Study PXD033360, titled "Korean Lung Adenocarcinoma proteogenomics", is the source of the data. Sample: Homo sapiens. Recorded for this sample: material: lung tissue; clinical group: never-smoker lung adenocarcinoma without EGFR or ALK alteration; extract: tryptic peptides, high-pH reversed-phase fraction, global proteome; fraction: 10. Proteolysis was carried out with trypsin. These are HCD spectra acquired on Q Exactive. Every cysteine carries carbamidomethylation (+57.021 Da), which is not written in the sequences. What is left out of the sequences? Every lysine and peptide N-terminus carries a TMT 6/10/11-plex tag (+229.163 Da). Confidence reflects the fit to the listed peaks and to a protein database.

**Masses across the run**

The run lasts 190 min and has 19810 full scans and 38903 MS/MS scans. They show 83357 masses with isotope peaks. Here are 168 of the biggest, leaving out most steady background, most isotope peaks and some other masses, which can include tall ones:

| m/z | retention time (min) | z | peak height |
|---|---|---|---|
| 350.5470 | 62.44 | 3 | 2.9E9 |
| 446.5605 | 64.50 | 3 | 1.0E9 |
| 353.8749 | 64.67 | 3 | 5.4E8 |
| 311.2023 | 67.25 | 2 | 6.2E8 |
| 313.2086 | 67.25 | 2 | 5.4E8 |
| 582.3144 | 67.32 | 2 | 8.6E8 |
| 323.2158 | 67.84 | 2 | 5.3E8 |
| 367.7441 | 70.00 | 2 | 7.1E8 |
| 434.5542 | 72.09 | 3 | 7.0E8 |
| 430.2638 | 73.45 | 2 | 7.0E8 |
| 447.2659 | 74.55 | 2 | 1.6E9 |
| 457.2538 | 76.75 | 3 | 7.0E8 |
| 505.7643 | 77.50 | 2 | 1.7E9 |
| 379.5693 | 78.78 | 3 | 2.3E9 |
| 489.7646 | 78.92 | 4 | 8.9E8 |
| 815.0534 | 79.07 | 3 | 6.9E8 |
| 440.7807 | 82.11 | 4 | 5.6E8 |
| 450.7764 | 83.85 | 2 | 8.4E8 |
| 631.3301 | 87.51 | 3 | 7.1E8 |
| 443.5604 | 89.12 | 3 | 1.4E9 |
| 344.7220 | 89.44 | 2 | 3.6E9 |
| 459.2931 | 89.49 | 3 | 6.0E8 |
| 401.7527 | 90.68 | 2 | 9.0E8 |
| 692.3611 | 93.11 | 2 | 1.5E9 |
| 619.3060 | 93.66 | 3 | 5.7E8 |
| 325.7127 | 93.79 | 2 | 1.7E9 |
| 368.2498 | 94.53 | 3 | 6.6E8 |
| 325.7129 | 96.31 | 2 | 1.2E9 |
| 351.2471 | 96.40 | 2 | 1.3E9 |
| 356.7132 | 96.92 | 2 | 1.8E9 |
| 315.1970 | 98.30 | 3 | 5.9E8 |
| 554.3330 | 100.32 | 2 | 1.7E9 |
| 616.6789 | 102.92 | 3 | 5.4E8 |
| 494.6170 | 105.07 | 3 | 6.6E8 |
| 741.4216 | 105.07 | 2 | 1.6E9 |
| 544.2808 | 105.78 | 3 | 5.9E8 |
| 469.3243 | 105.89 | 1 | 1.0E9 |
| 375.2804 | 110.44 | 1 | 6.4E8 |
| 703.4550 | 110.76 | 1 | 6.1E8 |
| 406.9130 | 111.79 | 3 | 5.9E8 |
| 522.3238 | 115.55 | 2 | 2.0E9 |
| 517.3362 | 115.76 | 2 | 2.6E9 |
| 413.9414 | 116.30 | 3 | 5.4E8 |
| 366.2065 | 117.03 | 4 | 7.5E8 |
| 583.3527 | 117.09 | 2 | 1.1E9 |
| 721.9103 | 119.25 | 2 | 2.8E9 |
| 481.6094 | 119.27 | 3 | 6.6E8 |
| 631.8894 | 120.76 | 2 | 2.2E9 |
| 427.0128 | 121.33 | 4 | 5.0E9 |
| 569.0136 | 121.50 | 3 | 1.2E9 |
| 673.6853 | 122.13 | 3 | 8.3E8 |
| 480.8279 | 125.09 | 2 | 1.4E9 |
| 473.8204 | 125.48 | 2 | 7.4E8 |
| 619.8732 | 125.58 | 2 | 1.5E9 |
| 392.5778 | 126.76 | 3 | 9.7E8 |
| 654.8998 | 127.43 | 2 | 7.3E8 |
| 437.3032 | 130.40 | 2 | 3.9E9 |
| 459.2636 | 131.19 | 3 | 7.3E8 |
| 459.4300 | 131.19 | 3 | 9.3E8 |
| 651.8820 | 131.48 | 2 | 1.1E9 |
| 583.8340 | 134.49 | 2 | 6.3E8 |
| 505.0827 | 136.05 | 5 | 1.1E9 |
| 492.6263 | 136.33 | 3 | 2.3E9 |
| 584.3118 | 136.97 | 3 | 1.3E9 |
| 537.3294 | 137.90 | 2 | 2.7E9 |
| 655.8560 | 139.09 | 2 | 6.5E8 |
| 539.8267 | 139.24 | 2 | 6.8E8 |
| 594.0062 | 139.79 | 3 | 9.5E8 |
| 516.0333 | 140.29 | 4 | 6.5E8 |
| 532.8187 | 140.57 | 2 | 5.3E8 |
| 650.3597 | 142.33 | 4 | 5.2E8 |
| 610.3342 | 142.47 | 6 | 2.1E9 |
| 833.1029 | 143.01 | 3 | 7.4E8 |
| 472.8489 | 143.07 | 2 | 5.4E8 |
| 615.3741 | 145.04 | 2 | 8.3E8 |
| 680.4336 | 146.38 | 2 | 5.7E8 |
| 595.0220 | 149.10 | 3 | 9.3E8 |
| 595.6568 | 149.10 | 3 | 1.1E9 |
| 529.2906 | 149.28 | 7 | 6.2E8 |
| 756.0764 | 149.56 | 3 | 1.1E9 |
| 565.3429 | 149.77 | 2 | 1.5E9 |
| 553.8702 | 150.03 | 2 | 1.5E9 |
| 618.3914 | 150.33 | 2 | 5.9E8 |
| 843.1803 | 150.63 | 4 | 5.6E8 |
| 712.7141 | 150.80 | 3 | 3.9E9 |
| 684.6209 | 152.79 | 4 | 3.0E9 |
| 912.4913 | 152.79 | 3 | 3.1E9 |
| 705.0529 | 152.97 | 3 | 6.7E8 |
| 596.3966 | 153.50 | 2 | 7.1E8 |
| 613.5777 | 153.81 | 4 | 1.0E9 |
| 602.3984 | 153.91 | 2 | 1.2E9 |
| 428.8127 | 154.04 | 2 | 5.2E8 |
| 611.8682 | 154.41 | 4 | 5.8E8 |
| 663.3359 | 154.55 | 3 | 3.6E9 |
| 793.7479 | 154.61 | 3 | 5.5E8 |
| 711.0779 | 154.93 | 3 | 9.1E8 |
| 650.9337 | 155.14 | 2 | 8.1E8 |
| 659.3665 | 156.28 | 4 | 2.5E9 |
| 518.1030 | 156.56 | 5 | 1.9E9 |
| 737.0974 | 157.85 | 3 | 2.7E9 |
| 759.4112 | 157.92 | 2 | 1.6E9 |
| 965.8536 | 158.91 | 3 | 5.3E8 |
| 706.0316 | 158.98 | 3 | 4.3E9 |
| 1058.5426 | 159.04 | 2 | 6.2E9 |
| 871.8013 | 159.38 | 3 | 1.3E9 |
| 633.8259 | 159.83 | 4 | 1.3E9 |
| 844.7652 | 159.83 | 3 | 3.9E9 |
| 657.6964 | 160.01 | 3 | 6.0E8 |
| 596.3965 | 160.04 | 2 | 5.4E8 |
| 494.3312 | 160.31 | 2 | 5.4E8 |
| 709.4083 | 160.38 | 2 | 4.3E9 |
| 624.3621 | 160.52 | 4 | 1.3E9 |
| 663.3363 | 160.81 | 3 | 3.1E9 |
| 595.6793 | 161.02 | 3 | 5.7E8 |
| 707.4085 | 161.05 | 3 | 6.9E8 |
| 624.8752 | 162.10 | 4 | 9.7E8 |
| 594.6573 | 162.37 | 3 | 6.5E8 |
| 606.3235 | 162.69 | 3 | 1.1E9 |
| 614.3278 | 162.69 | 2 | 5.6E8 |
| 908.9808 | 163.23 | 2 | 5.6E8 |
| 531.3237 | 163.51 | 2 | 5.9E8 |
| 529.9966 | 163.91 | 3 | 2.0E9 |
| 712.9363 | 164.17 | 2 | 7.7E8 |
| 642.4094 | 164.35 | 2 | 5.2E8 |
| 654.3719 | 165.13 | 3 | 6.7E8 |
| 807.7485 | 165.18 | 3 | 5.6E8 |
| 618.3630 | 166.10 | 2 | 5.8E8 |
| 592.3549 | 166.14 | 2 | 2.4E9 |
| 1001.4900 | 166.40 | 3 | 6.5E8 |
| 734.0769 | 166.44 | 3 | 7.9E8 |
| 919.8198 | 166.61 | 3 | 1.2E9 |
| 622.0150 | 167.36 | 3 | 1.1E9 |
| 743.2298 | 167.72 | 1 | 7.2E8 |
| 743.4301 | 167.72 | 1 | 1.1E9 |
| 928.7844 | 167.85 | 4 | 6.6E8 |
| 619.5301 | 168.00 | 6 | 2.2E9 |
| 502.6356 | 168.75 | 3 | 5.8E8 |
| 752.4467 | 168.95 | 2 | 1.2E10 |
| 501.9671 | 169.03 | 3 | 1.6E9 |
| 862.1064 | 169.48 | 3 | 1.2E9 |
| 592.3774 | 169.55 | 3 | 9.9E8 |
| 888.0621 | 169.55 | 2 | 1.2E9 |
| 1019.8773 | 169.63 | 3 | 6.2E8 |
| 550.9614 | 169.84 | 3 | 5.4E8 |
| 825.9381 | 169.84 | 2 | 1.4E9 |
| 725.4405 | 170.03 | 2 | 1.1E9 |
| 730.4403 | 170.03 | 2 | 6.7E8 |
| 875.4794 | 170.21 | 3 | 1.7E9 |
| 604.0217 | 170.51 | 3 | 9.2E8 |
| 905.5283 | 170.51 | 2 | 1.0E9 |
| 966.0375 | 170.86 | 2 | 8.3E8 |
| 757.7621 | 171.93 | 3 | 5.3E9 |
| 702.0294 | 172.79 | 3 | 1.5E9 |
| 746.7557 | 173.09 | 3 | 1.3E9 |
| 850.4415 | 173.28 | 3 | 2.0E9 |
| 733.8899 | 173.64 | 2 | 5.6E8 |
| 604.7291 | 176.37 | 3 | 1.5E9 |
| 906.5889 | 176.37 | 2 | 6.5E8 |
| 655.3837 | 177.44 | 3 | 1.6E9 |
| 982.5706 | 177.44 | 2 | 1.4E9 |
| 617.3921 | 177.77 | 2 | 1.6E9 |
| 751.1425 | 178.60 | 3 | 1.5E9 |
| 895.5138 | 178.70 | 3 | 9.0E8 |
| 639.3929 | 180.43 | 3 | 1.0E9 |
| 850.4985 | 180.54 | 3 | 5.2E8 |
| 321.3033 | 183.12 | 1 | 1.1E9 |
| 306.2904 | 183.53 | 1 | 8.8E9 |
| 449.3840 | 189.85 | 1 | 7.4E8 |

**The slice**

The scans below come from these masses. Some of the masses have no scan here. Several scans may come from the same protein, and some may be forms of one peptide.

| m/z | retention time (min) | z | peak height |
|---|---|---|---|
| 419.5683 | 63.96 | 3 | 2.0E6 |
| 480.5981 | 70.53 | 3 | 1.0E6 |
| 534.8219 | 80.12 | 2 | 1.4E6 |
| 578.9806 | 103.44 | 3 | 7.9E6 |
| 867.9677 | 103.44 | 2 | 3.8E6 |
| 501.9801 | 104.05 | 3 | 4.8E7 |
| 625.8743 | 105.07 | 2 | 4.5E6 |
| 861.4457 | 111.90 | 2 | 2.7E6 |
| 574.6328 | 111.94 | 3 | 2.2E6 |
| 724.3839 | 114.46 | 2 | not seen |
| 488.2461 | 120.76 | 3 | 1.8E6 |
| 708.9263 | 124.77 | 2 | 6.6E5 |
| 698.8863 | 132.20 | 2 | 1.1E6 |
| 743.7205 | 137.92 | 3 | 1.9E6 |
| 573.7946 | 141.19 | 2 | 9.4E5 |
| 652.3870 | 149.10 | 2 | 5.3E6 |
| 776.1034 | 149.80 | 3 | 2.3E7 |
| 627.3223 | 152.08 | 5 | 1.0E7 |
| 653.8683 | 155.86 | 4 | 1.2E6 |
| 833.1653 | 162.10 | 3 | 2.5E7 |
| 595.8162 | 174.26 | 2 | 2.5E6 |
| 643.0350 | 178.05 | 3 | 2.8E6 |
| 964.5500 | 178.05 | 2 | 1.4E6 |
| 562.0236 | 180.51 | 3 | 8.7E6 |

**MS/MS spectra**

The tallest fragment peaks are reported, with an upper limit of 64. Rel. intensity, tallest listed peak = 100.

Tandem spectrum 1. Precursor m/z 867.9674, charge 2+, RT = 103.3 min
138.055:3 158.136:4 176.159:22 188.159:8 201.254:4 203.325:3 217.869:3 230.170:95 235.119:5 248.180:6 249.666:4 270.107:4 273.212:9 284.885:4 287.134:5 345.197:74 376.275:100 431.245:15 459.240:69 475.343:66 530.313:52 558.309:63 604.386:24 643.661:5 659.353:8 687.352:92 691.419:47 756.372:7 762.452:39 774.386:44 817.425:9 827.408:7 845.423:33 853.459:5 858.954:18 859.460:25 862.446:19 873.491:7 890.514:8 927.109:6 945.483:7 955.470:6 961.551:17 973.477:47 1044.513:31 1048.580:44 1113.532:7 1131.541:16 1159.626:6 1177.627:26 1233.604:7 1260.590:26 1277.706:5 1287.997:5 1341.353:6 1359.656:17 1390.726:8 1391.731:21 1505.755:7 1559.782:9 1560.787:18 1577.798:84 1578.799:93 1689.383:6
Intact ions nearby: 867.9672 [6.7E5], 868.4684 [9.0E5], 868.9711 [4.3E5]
Peptide candidates: {"DNVESAQASEVK": 0.99}
Source protein: Cadherin-17 (CDH17, Q12864)
What each peak is: tag ion at 230.17 | internal SAQ at 287.13 | b1 at 345.20 | y1 at 376.28 | a2 at 431.25 | b2 at 459.24 | y2 at 475.34 | a3 at 530.31 | b3 at 558.31 | y3 at 604.39 | a4 at 659.35 | b4 at 687.35 | y4 at 691.42 | b5-18 at 756.37 | y5 at 762.45 | b5 at 774.39 | a6 at 817.43 | b6-18 at 827.41 | b6 at 845.42 | precursor-18^2 at 858.95 | precursor-17^2 at 859.46 | y6-17 at 873.49 | y6 at 890.51 | a7 at 945.48 | b7-18 at 955.47 | y7 at 961.55 | b7 at 973.48 | b8 at 1044.51 | y8 at 1048.58 | b9-18 at 1113.53 | b9 at 1131.54 | y9-18 at 1159.63 | y9 at 1177.63 | b10 at 1260.59 | b11 at 1359.66 | y11 at 1390.73

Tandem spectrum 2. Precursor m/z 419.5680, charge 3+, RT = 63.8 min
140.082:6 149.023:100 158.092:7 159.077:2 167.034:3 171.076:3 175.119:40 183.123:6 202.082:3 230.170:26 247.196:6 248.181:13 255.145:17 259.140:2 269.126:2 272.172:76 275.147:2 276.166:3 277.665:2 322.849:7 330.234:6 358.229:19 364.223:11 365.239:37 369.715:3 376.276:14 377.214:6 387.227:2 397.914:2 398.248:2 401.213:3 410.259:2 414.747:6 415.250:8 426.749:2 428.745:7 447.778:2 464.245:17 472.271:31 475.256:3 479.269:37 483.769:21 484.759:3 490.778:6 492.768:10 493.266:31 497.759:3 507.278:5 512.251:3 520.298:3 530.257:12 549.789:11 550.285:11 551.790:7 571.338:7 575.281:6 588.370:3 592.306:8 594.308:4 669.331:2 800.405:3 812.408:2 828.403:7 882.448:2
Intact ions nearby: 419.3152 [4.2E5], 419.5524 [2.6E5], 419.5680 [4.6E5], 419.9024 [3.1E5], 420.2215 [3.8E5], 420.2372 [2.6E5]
Peptide candidates: {"QNVREEPR": 0.99}
Source protein: Phospholipase D1 (PLD1, Q13393)
What each peak is: y1-17 at 158.09 | y1 at 175.12 | tag ion at 230.17 | y2-17 at 255.15 | y2 at 272.17 | a1 at 330.23 | b1 at 358.23 | b4^2 at 364.22 | y3 at 401.21 | b5^2 at 428.75 | b2 at 472.27 | b6-17^2 at 484.76 | b6^2 at 493.27 | y4-18 at 512.25 | y4 at 530.26 | b3 at 571.34 | y5-17 at 669.33 | y7-17 at 882.45

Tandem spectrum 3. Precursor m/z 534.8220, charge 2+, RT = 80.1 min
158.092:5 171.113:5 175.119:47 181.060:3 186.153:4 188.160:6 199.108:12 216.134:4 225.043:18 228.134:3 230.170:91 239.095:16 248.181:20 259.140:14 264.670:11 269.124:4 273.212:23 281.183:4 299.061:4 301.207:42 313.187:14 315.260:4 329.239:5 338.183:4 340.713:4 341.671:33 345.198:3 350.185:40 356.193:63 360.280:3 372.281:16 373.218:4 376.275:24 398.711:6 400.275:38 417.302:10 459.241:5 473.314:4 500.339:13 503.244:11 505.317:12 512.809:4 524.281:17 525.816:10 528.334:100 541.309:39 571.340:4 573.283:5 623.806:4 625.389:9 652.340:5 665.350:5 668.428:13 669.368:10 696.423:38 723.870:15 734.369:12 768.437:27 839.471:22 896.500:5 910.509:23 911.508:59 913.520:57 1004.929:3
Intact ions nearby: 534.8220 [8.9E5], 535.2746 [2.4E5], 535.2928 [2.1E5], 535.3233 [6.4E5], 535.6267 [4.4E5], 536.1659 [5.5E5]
Peptide candidates: {"AVQPAPTR": 0.99}
Source protein: SH3 domain-containing protein 19 (SH3D19, Q5HYK7)
What each peak is: y1-17 at 158.09 | internal PT-28 at 171.11 | y1 at 175.12 | internal PT at 199.11 | internal VQ at 228.13 | tag ion at 230.17 | y2-17 at 259.14 | a1 at 273.21 | b1 at 301.21 | y3-17 at 356.19 | a2 at 372.28 | y3 at 373.22 | b2 at 400.28 | a3 at 500.34 | y5-17 at 524.28 | precursor-18^2 at 525.82 | b3 at 528.33 | y5 at 541.31 | b4 at 625.39 | y6-17 at 652.34 | a5 at 668.43 | y6 at 669.37 | b5 at 696.42 | y7 at 768.44

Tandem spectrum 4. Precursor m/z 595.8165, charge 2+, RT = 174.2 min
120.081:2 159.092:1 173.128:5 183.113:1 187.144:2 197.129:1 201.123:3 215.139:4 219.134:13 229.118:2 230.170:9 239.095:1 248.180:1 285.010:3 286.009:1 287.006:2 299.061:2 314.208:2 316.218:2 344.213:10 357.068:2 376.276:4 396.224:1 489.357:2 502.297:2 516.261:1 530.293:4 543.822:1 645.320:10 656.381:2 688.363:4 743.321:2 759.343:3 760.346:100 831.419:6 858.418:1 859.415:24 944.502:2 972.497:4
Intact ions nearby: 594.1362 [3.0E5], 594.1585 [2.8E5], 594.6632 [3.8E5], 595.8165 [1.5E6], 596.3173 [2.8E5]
Peptide candidates: {"NWDDVLTV": 0.99}
Source protein: Protein flightless-1 homolog (FLII, Q13045)
What each peak is: imm(W) at 159.09 | internal LT-28 at 187.14 | internal LT-18 at 197.13 | y2-18 at 201.12 | internal LT at 215.14 | y2 at 219.13 | tag ion at 230.17 | y3-18 at 314.21 | a1 at 316.22 | b1 at 344.21 | a2 at 502.30 | b2 at 530.29 | b3 at 645.32 | b4-17 at 743.32 | b4 at 760.35 | a5 at 831.42 | b5 at 859.42 | a6 at 944.50 | b6 at 972.50

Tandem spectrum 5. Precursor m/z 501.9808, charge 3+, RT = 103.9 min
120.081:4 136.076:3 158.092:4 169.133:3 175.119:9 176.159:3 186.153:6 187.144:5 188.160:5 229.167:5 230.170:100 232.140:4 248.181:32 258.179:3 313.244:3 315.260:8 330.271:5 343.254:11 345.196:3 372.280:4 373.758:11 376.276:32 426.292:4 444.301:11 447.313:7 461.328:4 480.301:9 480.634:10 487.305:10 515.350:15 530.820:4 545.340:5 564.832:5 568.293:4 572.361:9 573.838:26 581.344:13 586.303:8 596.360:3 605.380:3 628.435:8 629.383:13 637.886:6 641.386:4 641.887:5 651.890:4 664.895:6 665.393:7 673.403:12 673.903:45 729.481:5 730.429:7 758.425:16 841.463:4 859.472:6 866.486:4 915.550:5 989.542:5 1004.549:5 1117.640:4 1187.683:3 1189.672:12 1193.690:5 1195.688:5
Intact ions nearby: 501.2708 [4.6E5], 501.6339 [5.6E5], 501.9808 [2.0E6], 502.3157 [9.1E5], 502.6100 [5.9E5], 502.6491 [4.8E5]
Peptide candidates: {"LTQGETLRK": 0.99}
Source protein: Delta(24)-sterol reductase (DHCR24, Q15392)
What each peak is: tag ion at 230.17 | y2-17^2 at 258.18 | a1 at 315.26 | b1 at 343.25 | y4^2 at 373.76 | y1 at 376.28 | b2-18 at 426.29 | b2 at 444.30 | y2-17 at 515.35 | y7^2 at 530.82 | b8^2 at 564.83 | b3 at 572.36 | y8^2 at 581.34 | y3-17 at 628.44 | b4 at 629.38 | y4-17 at 729.48 | a5 at 730.43 | b5 at 758.43 | b6-18 at 841.46 | b6 at 859.47 | y6-17 at 915.55

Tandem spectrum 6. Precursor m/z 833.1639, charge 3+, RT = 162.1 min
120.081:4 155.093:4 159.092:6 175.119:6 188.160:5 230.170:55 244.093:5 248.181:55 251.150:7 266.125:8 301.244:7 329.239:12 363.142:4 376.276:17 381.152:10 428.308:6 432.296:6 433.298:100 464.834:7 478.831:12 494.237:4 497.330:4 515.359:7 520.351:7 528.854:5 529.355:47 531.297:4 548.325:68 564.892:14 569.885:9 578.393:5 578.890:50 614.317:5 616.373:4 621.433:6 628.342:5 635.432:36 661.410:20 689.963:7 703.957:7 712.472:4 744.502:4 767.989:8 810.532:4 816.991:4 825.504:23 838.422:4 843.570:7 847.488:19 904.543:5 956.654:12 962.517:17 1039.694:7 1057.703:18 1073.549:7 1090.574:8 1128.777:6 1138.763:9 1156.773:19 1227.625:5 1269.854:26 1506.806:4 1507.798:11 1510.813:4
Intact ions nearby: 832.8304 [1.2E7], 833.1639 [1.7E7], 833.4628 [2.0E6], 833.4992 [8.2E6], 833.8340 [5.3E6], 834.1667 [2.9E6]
Peptide candidates: {"FADQTAVQLPPQRRLIGK picked at isotope +1": 0.60, "other": 0.40}
Source protein: Glutathione S-transferase C-terminal domain-containing protein (GSTCD, Q8NEC7), if the peptide is right
What each peak is: imm(F) at 120.08 | tag ion at 230.17 | y1 at 376.28 | y2 at 433.30 | y3-17 at 529.36 | y10^2 at 703.96 | y11^2 at 767.99 | b7 at 962.52 | b8-17 at 1073.55 | b8 at 1090.57 | b12-18 at 1507.80

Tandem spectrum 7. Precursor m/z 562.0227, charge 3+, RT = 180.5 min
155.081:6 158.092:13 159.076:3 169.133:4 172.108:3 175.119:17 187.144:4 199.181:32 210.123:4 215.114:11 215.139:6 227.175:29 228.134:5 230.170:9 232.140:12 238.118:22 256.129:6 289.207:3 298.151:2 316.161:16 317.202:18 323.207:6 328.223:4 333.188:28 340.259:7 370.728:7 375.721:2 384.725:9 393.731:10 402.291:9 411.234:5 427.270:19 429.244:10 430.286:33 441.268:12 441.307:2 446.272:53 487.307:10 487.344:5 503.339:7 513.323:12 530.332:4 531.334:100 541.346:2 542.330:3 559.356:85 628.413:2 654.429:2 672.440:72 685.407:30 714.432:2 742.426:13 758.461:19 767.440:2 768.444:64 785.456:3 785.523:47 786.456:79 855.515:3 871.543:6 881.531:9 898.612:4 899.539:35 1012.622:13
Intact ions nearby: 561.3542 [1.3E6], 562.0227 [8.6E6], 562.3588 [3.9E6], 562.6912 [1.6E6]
Peptide candidates: {"SITPGTILIILTGR": 0.99}
Source protein: Large ribosomal subunit protein eL6 (RPL6, Q02878)
What each peak is: internal PG at 155.08 | y1-17 at 158.09 | internal GT at 159.08 | y1 at 175.12 | internal IT-28 at 187.14 | internal IL-28 at 199.18 | y2-17 at 215.11 | internal IT at 215.14 | internal IL at 227.18 | tag ion at 230.17 | y2 at 232.14 | internal TPG-18 at 238.12 | internal TPG at 256.13 | a1 at 289.21 | y3-17 at 316.16 | b1 at 317.20 | internal TIL at 328.22 | y3 at 333.19 | internal ILI at 340.26 | a2 at 402.29 | y4-17 at 429.24 | b2 at 430.29 | internal TILI at 441.31 | y4 at 446.27 | a3 at 503.34 | b3-18 at 513.32 | b3 at 531.33 | y5-18 at 541.35 | y5-17 at 542.33 | y5 at 559.36 | y6-18 at 654.43 | y6 at 672.44 | b5 at 685.41 | a6 at 758.46 | b6-18 at 768.44 | y7 at 785.52 | b6 at 786.46 | a7 at 871.54 | b7-18 at 881.53 | y8 at 898.61 | b7 at 899.54 | b8 at 1012.62

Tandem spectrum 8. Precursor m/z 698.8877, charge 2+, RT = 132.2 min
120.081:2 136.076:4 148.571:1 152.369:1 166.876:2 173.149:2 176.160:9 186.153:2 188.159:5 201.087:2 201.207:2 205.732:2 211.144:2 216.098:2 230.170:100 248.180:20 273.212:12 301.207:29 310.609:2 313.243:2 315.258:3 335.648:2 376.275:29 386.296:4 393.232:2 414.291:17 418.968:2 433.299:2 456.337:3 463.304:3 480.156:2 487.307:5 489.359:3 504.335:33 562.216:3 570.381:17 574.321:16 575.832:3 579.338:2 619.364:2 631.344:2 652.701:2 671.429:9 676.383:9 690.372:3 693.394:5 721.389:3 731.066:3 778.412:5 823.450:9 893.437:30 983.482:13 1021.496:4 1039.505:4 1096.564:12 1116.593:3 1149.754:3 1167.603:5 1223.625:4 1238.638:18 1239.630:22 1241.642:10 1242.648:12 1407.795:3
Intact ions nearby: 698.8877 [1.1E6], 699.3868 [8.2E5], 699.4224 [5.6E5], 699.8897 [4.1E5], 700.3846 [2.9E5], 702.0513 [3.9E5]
Peptide candidates: {"ALCFGDQK": 0.99}
Source protein: Glyoxalase domain-containing protein 5 (GLOD5, A6NK44)
What each peak is: imm(F) at 120.08 | tag ion at 230.17 | a1 at 273.21 | b1 at 301.21 | y1 at 376.28 | a2 at 386.30 | b2 at 414.29 | internal CFGD at 480.16 | y2-17 at 487.31 | y2 at 504.34 | b3 at 574.32 | y3 at 619.36 | y4 at 676.38 | precursor-17^2 at 690.37 | a4 at 693.39 | b4 at 721.39 | b5 at 778.41 | y5 at 823.45 | b6 at 893.44 | y6 at 983.48 | b7 at 1021.50 | y7 at 1096.56

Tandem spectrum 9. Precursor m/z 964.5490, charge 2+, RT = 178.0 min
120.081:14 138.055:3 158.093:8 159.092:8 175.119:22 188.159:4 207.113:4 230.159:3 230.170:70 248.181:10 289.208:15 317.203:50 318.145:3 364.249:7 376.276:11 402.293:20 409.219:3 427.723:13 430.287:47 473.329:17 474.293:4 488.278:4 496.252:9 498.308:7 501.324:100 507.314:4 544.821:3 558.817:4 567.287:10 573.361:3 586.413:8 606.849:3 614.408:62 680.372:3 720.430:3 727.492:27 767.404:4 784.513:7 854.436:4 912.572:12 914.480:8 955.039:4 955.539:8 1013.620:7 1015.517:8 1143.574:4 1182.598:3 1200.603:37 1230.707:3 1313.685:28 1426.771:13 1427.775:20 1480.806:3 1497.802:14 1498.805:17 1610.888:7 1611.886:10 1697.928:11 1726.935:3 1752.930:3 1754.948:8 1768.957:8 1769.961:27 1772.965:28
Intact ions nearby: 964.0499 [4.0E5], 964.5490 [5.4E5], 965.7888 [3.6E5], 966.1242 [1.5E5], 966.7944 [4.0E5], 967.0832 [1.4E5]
Peptide candidates: {"SLALLGQTFSLASSFR picked at isotope +1": 0.99}
Source protein: SURP and G-patch domain-containing protein 2 (SUGP2, Q8IX01)
What each peak is: imm(F) at 120.08 | y1-17 at 158.09 | y1 at 175.12 | tag ion at 230.17 | a1 at 289.21 | b1 at 317.20 | a2 at 402.29 | y3 at 409.22 | b2 at 430.29 | a3 at 473.33 | y4 at 496.25 | b3 at 501.32 | y5 at 567.29 | a4 at 586.41 | b4 at 614.41 | y6 at 680.37 | b5 at 727.49 | y7 at 767.40 | b6 at 784.51 | b7 at 912.57 | y8 at 914.48 | precursor-18^2 at 955.04 | precursor-17^2 at 955.54 | b8 at 1013.62 | y9 at 1015.52 | y10 at 1143.57 | y11-18 at 1182.60 | y11 at 1200.60 | y12 at 1313.69 | y13 at 1426.77 | y13+i at 1427.78 | y14 at 1497.80 | y14+i at 1498.81 | y15 at 1610.89 | y15+i at 1611.89

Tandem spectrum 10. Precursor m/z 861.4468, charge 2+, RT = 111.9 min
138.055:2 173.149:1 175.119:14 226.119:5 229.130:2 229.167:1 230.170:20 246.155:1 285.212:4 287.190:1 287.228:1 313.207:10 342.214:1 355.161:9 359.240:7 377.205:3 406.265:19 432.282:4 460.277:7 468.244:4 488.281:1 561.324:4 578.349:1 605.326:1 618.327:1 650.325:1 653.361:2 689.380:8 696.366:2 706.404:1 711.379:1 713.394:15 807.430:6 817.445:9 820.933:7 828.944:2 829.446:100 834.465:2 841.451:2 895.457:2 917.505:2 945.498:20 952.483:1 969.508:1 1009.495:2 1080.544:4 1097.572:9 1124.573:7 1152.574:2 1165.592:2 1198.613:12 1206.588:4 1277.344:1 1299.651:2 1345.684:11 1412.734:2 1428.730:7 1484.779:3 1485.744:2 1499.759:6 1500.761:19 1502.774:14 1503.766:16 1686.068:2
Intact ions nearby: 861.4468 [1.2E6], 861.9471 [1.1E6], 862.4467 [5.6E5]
Peptide candidates: {"M(ox)FTQQQPQELAR": 0.99}
Source protein: BTB/POZ domain-containing protein KCTD12 (KCTD12, Q96CX2)
What each peak is: y1 at 175.12 | y2-17 at 229.13 | tag ion at 230.17 | y2 at 246.16 | y3-17 at 342.21 | internal PQE at 355.16 | y3 at 359.24 | b1 at 377.21 | b2-64 at 460.28 | internal PQEL at 468.24 | y4 at 488.28 | b3-64 at 561.32 | b4-64 at 689.38 | y6-17 at 696.37 | y6 at 713.39 | b5-64 at 817.45 | precursor-64^2 at 829.45 | y7 at 841.45 | b6-64 at 945.50 | y8-17 at 952.48 | y8 at 969.51 | b6 at 1009.50 | y9-17 at 1080.54 | y9 at 1097.57 | y10 at 1198.61 | b9-64 at 1299.65 | y11 at 1345.68 | b10-64 at 1412.73

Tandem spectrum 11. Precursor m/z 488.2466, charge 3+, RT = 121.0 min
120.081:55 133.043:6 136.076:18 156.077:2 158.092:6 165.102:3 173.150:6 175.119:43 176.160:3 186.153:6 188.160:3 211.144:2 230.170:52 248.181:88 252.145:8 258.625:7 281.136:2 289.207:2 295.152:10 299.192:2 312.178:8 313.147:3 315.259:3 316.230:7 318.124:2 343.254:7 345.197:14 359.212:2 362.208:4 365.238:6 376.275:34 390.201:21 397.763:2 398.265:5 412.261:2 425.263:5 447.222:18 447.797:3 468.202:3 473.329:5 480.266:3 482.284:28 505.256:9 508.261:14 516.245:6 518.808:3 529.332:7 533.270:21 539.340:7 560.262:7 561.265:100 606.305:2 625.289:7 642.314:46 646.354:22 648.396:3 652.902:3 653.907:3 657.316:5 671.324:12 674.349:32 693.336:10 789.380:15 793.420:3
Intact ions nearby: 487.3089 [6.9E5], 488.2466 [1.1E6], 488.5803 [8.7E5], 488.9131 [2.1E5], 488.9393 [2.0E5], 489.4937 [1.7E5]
Peptide candidates: {"CGNLFCGLHR": 0.99}
Source protein: AN1-type zinc finger protein 5 (ZFAND5, O76080)
What each peak is: imm(F) at 120.08 | imm(C(cam)) at 133.04 | y1-17 at 158.09 | y1 at 175.12 | tag ion at 230.17 | y2-17 at 295.15 | y2 at 312.18 | y5-17^2 at 313.15 | a1 at 362.21 | b1 at 390.20 | y3 at 425.26 | b2 at 447.22 | internal CGLH at 468.20 | y4 at 482.28 | a3 at 533.27 | b3 at 561.27 | y5-17 at 625.29 | y5 at 642.31 | a4 at 646.35 | b4 at 674.35 | y6 at 789.38

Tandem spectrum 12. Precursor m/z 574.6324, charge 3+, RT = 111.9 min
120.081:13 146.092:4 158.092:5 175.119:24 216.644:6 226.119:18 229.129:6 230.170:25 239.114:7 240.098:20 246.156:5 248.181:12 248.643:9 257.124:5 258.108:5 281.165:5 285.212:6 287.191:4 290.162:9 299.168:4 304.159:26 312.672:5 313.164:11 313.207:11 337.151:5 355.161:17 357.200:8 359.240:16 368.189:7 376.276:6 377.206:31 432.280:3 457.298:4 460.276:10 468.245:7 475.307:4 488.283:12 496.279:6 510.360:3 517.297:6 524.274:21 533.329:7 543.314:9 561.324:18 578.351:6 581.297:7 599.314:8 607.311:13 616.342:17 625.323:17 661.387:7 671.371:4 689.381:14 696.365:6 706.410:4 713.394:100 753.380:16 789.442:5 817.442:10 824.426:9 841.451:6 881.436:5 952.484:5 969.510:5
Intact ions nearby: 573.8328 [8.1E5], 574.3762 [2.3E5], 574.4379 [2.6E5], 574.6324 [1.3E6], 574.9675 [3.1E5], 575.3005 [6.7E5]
The same neutral mass as scan 10, in a different charge state and at about the same time. Shared peaks include scan 10's b1, y1, y2, y3, y4, y6, y7 and y8.
Peptide candidates: {"M(ox)FTQQQPQELAR": 0.99}
Source protein: BTB/POZ domain-containing protein KCTD12 (KCTD12, Q96CX2)
What each peak is: imm(F) at 120.08 | y1-17 at 158.09 | y1 at 175.12 | internal QP at 226.12 | y2-17 at 229.13 | tag ion at 230.17 | internal QE-18 at 240.10 | y2 at 246.16 | internal QQ at 257.12 | internal QE at 258.11 | internal PQE-18 at 337.15 | internal PQE at 355.16 | y6^2 at 357.20 | y3 at 359.24 | b1 at 377.21 | b2-64 at 460.28 | internal PQEL at 468.25 | y4 at 488.28 | a2 at 496.28 | b2 at 524.27 | b3-64 at 561.32 | y5-17 at 599.31 | b3-18 at 607.31 | y5 at 616.34 | b3 at 625.32 | b4-64 at 689.38 | y6-17 at 696.37 | y6 at 713.39 | b4 at 753.38 | b5-64 at 817.44 | y7-17 at 824.43 | y7 at 841.45 | b5 at 881.44 | y8-17 at 952.48 | y8 at 969.51

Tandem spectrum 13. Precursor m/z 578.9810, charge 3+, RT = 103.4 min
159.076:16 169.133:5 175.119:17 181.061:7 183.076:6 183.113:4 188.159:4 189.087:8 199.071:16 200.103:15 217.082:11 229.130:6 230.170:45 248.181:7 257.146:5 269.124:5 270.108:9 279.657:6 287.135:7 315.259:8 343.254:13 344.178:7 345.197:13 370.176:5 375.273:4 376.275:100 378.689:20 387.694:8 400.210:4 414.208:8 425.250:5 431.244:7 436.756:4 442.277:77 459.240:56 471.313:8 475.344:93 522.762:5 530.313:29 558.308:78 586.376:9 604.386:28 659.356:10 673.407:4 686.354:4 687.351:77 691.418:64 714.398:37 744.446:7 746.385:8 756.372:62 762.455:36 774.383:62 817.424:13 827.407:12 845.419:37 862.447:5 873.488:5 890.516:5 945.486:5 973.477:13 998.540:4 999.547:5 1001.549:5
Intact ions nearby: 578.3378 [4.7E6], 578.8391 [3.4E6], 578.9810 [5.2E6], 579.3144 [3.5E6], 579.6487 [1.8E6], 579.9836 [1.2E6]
The same neutral mass as scan 1, in a different charge state and at about the same time. Recurring here: that scan's b6, b7, y1, y2, y3, y4, y5 and y6.
Peptide candidates: {"DNVESAQASEVK": 0.99}
Source protein: Cadherin-17 (CDH17, Q12864)
What each peak is: internal SA at 159.08 | internal ES-28 at 189.09 | internal ES-18 at 199.07 | internal AQ at 200.10 | internal ES at 217.08 | tag ion at 230.17 | internal SAQ-18 at 269.12 | internal SAQ at 287.14 | b1 at 345.20 | y1 at 376.28 | a2 at 431.24 | y6-18^2 at 436.76 | b2 at 459.24 | y2 at 475.34 | a3 at 530.31 | b3 at 558.31 | y3-18 at 586.38 | y3 at 604.39 | a4 at 659.36 | y4-18 at 673.41 | b4 at 687.35 | y4 at 691.42 | y5-18 at 744.45 | a5 at 746.39 | b5-18 at 756.37 | y5 at 762.46 | b5 at 774.38 | a6 at 817.42 | b6-18 at 827.41 | b6 at 845.42 | y6-17 at 873.49 | y6 at 890.52 | a7 at 945.49 | b7 at 973.48

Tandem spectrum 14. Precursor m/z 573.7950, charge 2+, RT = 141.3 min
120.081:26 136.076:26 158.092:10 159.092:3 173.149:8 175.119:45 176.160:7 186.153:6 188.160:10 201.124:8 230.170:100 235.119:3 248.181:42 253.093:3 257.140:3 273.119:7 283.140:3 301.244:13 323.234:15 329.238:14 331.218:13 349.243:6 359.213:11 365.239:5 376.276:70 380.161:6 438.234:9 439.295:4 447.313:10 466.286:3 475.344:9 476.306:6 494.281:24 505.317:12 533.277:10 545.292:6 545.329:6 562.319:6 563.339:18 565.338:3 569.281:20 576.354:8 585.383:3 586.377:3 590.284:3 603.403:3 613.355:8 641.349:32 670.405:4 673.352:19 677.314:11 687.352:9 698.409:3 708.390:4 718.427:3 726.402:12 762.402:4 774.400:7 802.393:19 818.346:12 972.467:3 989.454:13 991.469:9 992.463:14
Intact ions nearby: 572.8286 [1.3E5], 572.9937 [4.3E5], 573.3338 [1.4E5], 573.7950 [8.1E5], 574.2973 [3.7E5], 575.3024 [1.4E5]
Peptide candidates: {"VFSYMDR": 0.95}
Source protein: Antigen peptide transporter 2 (TAP2, Q03519)
What each peak is: imm(F) at 120.08 | imm(Y) at 136.08 | y1-17 at 158.09 | y1 at 175.12 | tag ion at 230.17 | y2-17 at 273.12 | a1 at 301.24 | b1 at 329.24 | b2 at 476.31 | b3-18 at 545.33 | b3 at 563.34 | a4 at 698.41 | b4-18 at 708.39 | b4 at 726.40 | y6 at 818.35 | b6 at 972.47

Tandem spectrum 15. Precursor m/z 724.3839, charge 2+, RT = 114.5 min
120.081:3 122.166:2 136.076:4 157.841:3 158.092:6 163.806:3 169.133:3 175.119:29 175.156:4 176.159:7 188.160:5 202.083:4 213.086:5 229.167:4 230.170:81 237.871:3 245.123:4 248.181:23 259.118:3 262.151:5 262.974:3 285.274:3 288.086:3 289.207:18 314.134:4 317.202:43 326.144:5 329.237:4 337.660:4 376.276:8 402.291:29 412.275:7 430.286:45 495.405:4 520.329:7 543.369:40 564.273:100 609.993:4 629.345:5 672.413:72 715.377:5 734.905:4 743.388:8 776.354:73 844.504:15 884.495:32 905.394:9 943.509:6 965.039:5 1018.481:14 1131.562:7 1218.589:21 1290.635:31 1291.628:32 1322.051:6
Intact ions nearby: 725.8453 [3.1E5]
Peptide candidates: {"SILEPDTSNSR": 0.99}
Source protein: NEDD4-like E3 ubiquitin-protein ligase WWP1 (WWP1, Q9H0M0)
What each peak is: y1-17 at 158.09 | y1 at 175.12 | internal SN at 202.08 | internal PD at 213.09 | tag ion at 230.17 | y2-17 at 245.12 | y2 at 262.15 | a1 at 289.21 | internal PDT at 314.13 | b1 at 317.20 | a2 at 402.29 | b2-18 at 412.28 | b2 at 430.29 | b3 at 543.37 | y5 at 564.27 | b4 at 672.41 | precursor-18^2 at 715.38 | y7 at 776.35 | b6 at 884.50 | y8 at 905.39 | y9 at 1018.48 | y10 at 1131.56

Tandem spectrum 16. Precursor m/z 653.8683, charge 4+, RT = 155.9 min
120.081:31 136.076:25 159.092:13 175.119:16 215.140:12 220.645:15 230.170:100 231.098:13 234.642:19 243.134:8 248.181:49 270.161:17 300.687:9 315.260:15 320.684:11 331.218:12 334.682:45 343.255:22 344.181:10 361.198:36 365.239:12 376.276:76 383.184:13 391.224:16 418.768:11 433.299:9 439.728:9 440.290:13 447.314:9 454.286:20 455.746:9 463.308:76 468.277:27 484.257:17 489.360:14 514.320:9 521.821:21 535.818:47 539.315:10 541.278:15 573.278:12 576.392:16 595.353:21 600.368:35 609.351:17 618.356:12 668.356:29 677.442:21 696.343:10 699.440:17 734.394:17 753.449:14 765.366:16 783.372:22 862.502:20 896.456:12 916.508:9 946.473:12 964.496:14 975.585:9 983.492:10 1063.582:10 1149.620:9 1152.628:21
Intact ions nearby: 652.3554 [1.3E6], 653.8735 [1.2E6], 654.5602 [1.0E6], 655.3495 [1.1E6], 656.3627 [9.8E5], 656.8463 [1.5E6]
Peptide candidates: {"THAELEGNLVTELIYVHSK picked at isotope +1": 0.99}
Source protein: Phospholipase D1 (PLD1, Q13393)
What each peak is: imm(Y) at 136.08 | internal EL-28 at 215.14 | tag ion at 230.17 | internal TE at 231.10 | b2^2 at 234.64 | internal EL at 243.13 | b3^2 at 270.16 | y3^2 at 300.69 | b1 at 331.22 | b4^2 at 334.68 | internal TEL at 344.18 | y1 at 376.28 | b5^2 at 391.22 | b6^2 at 455.75 | y2 at 463.31 | b2 at 468.28 | b7^2 at 484.26 | b3 at 539.32 | b8^2 at 541.28 | y3 at 600.37 | b4 at 668.36 | y4 at 699.44 | y5 at 862.50 | y6 at 975.59 | y17-18^2 at 1063.58

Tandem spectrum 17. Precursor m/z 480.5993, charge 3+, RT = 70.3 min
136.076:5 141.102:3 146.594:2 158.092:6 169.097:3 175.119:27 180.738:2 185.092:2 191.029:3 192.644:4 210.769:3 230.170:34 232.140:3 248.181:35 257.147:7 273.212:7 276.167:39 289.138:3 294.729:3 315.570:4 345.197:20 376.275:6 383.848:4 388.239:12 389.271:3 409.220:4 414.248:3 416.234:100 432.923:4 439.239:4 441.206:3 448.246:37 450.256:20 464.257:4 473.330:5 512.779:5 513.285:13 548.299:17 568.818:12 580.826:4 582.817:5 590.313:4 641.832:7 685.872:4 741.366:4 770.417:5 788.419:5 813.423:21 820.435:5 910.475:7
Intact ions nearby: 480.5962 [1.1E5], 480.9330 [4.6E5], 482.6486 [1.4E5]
Peptide candidates: {"DAPPPTRAETR": 0.70, "other": 0.30}
Source protein: U1 small nuclear ribonucleoprotein 70 kDa (SNRNP70, P08621), if the peptide is right
What each peak is: internal AP-28 at 141.10 | y1-17 at 158.09 | internal AP at 169.10 | y1 at 175.12 | tag ion at 230.17 | y2 at 276.17 | b1 at 345.20 | a2 at 388.24 | b2 at 416.23 | y8^2 at 464.26 | y9^2 at 512.78 | b3 at 513.29 | y10^2 at 548.30 | b9^2 at 582.82 | y7-17 at 813.42 | y8-17 at 910.48

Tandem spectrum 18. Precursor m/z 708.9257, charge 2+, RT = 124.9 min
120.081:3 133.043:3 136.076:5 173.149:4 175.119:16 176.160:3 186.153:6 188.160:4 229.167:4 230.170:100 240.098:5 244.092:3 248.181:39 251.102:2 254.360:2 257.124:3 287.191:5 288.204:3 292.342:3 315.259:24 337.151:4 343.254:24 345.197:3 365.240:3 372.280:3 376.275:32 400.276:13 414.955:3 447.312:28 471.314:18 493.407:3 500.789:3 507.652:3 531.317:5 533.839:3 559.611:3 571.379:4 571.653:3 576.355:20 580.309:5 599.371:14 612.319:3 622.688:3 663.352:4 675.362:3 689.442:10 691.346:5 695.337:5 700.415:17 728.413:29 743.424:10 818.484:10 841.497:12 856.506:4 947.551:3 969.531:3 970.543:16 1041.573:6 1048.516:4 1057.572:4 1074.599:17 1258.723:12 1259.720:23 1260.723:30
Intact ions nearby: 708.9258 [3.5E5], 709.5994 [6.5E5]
Peptide candidates: {"IQQEIEAK": 0.99}
Source protein: StAR-related lipid transfer protein 13 (STARD13, Q9Y3M8)
What each peak is: tag ion at 230.17 | internal QQ at 257.12 | a1 at 315.26 | b1 at 343.25 | y1 at 376.28 | y2 at 447.31 | b2 at 471.31 | a3 at 571.38 | y3 at 576.36 | b3 at 599.37 | y4 at 689.44 | precursor-17^2 at 700.42 | b4 at 728.41 | y5 at 818.48 | b5 at 841.50 | b6 at 970.54 | b7 at 1041.57 | y7-17 at 1057.57 | y7 at 1074.60

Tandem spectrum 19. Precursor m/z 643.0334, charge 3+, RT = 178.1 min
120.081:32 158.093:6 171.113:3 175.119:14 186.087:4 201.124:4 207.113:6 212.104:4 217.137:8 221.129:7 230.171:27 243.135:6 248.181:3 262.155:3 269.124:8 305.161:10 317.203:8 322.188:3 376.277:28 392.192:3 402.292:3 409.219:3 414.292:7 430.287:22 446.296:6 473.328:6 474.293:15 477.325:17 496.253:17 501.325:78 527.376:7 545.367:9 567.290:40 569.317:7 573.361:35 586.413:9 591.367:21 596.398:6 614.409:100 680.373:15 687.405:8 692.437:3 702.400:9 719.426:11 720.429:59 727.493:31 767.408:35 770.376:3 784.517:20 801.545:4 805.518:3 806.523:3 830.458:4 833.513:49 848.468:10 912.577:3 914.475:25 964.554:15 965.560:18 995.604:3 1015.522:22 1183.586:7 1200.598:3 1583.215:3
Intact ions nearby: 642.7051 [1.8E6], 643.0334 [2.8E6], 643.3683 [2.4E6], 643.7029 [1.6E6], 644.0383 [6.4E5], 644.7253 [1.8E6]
Peptide candidates: {"SLALLGQTFSLASSFR": 0.99}
Source protein: SURP and G-patch domain-containing protein 2 (SUGP2, Q8IX01)
What each peak is: imm(F) at 120.08 | y1-17 at 158.09 | internal LG at 171.11 | y1 at 175.12 | internal GQ at 186.09 | internal SL at 201.12 | tag ion at 230.17 | y2-17 at 305.16 | b1 at 317.20 | y2 at 322.19 | y3-17 at 392.19 | a2 at 402.29 | y3 at 409.22 | b2 at 430.29 | a3 at 473.33 | y4 at 496.25 | b3 at 501.33 | y5 at 567.29 | a4 at 586.41 | b4-18 at 596.40 | b4 at 614.41 | y6 at 680.37 | b5 at 727.49 | y7 at 767.41 | b6 at 784.52 | b7 at 912.58 | y8 at 914.48 | b8-18 at 995.60 | y9 at 1015.52 | y11-17 at 1183.59 | y11 at 1200.60

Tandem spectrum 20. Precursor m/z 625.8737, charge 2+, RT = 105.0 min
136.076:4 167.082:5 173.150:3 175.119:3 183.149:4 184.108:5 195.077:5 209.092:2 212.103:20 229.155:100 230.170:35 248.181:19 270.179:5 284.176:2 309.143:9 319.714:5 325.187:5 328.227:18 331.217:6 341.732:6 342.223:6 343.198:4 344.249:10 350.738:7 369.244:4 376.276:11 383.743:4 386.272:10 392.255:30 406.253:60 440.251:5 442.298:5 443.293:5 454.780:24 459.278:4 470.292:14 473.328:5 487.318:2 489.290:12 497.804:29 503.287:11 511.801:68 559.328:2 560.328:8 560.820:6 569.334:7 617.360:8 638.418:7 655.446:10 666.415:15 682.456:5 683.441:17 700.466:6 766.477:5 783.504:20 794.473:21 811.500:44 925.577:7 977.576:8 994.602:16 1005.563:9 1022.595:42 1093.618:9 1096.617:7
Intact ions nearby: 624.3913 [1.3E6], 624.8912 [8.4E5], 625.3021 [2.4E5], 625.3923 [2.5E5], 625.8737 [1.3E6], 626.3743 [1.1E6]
Peptide candidates: {"RTPVQPNPI": 0.99}
Source protein: NADH dehydrogenase [ubiquinone] 1 beta subcomplex subunit 10 (NDUFB10, O96000)
What each peak is: internal PN-28 at 184.11 | internal PN at 212.10 | y2 at 229.16 | tag ion at 230.17 | y3-18 at 325.19 | b4^2 at 342.22 | y3 at 343.20 | b1 at 386.27 | b5^2 at 406.25 | y4 at 440.25 | b6^2 at 454.78 | b2-17 at 470.29 | b2 at 487.32 | b7-17^2 at 503.29 | b7^2 at 511.80 | b8^2 at 560.33 | precursor-17^2 at 617.36 | a4 at 655.45 | b4-17 at 666.42 | b4 at 683.44 | a5 at 783.50 | b5-17 at 794.47 | b5 at 811.50 | a7 at 994.60 | b7-17 at 1005.56 | b7 at 1022.60

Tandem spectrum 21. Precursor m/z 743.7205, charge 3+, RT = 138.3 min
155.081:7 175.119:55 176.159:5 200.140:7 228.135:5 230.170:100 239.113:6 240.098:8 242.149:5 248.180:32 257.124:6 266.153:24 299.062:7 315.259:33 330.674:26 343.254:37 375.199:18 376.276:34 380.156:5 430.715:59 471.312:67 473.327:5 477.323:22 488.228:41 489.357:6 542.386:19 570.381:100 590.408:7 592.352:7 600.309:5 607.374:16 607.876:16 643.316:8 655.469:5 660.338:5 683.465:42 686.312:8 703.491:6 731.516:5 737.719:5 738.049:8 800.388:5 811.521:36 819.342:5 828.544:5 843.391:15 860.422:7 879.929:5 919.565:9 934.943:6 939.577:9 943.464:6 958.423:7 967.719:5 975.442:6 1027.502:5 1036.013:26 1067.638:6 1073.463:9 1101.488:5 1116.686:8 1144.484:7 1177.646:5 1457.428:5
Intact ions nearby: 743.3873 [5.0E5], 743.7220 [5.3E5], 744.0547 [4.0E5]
Peptide candidates: no peptide assigned

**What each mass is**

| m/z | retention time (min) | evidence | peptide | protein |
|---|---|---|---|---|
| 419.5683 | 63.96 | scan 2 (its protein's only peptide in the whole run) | QNVREEPR | PLD1 (rests on one peptide) |
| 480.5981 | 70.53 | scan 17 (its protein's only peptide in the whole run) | DAPPPTRAETR (uncertain) | SNRNP70, if the peptide is right (rests on one peptide) |
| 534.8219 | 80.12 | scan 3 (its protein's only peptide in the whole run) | AVQPAPTR | SH3D19 (rests on one peptide) |
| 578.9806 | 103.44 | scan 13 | DNVESAQASEVK | CDH17 |
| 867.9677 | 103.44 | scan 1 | DNVESAQASEVK | CDH17 |
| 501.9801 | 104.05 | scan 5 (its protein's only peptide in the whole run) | LTQGETLRK | DHCR24 (rests on one peptide) |
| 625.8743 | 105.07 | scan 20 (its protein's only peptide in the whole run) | RTPVQPNPI | NDUFB10 (rests on one peptide) |
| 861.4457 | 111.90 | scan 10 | M(ox)FTQQQPQELAR | KCTD12 |
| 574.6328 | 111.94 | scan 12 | M(ox)FTQQQPQELAR | KCTD12 |
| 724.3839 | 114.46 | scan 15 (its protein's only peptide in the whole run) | SILEPDTSNSR | WWP1 (rests on one peptide) |
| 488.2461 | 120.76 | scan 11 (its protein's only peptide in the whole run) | CGNLFCGLHR | ZFAND5 (rests on one peptide) |
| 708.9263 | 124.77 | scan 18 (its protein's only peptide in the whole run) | IQQEIEAK | STARD13 (rests on one peptide) |
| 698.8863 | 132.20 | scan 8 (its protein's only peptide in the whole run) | ALCFGDQK | GLOD5 (rests on one peptide) |
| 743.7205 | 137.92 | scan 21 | unknown | - |
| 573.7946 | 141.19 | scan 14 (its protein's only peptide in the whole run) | VFSYMDR | TAP2 (rests on one peptide) |
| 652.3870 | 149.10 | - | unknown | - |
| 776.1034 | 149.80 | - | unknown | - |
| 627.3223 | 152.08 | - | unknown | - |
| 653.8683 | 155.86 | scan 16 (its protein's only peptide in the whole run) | THAELEGNLVTELIYVHSK picked at isotope +1 | PLD1 (rests on one peptide) |
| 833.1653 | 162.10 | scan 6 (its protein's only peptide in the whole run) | FADQTAVQLPPQRRLIGK picked at isotope +1 (uncertain) | GSTCD, if the peptide is right (rests on one peptide) |
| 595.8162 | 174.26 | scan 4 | NWDDVLTV | FLII |
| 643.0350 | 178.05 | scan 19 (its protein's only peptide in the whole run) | SLALLGQTFSLASSFR | SUGP2 (rests on one peptide) |
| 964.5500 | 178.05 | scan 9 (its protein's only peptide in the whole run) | SLALLGQTFSLASSFR picked at isotope +1 | SUGP2 (rests on one peptide) |
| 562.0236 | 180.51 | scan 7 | SITPGTILIILTGR | RPL6 |

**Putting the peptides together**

- Scans 2 and 16: 2 peptides of Phospholipase D1 (PLD1, Q13393). These scans cover residues 151-158 and 880-898 of its 1074 residues.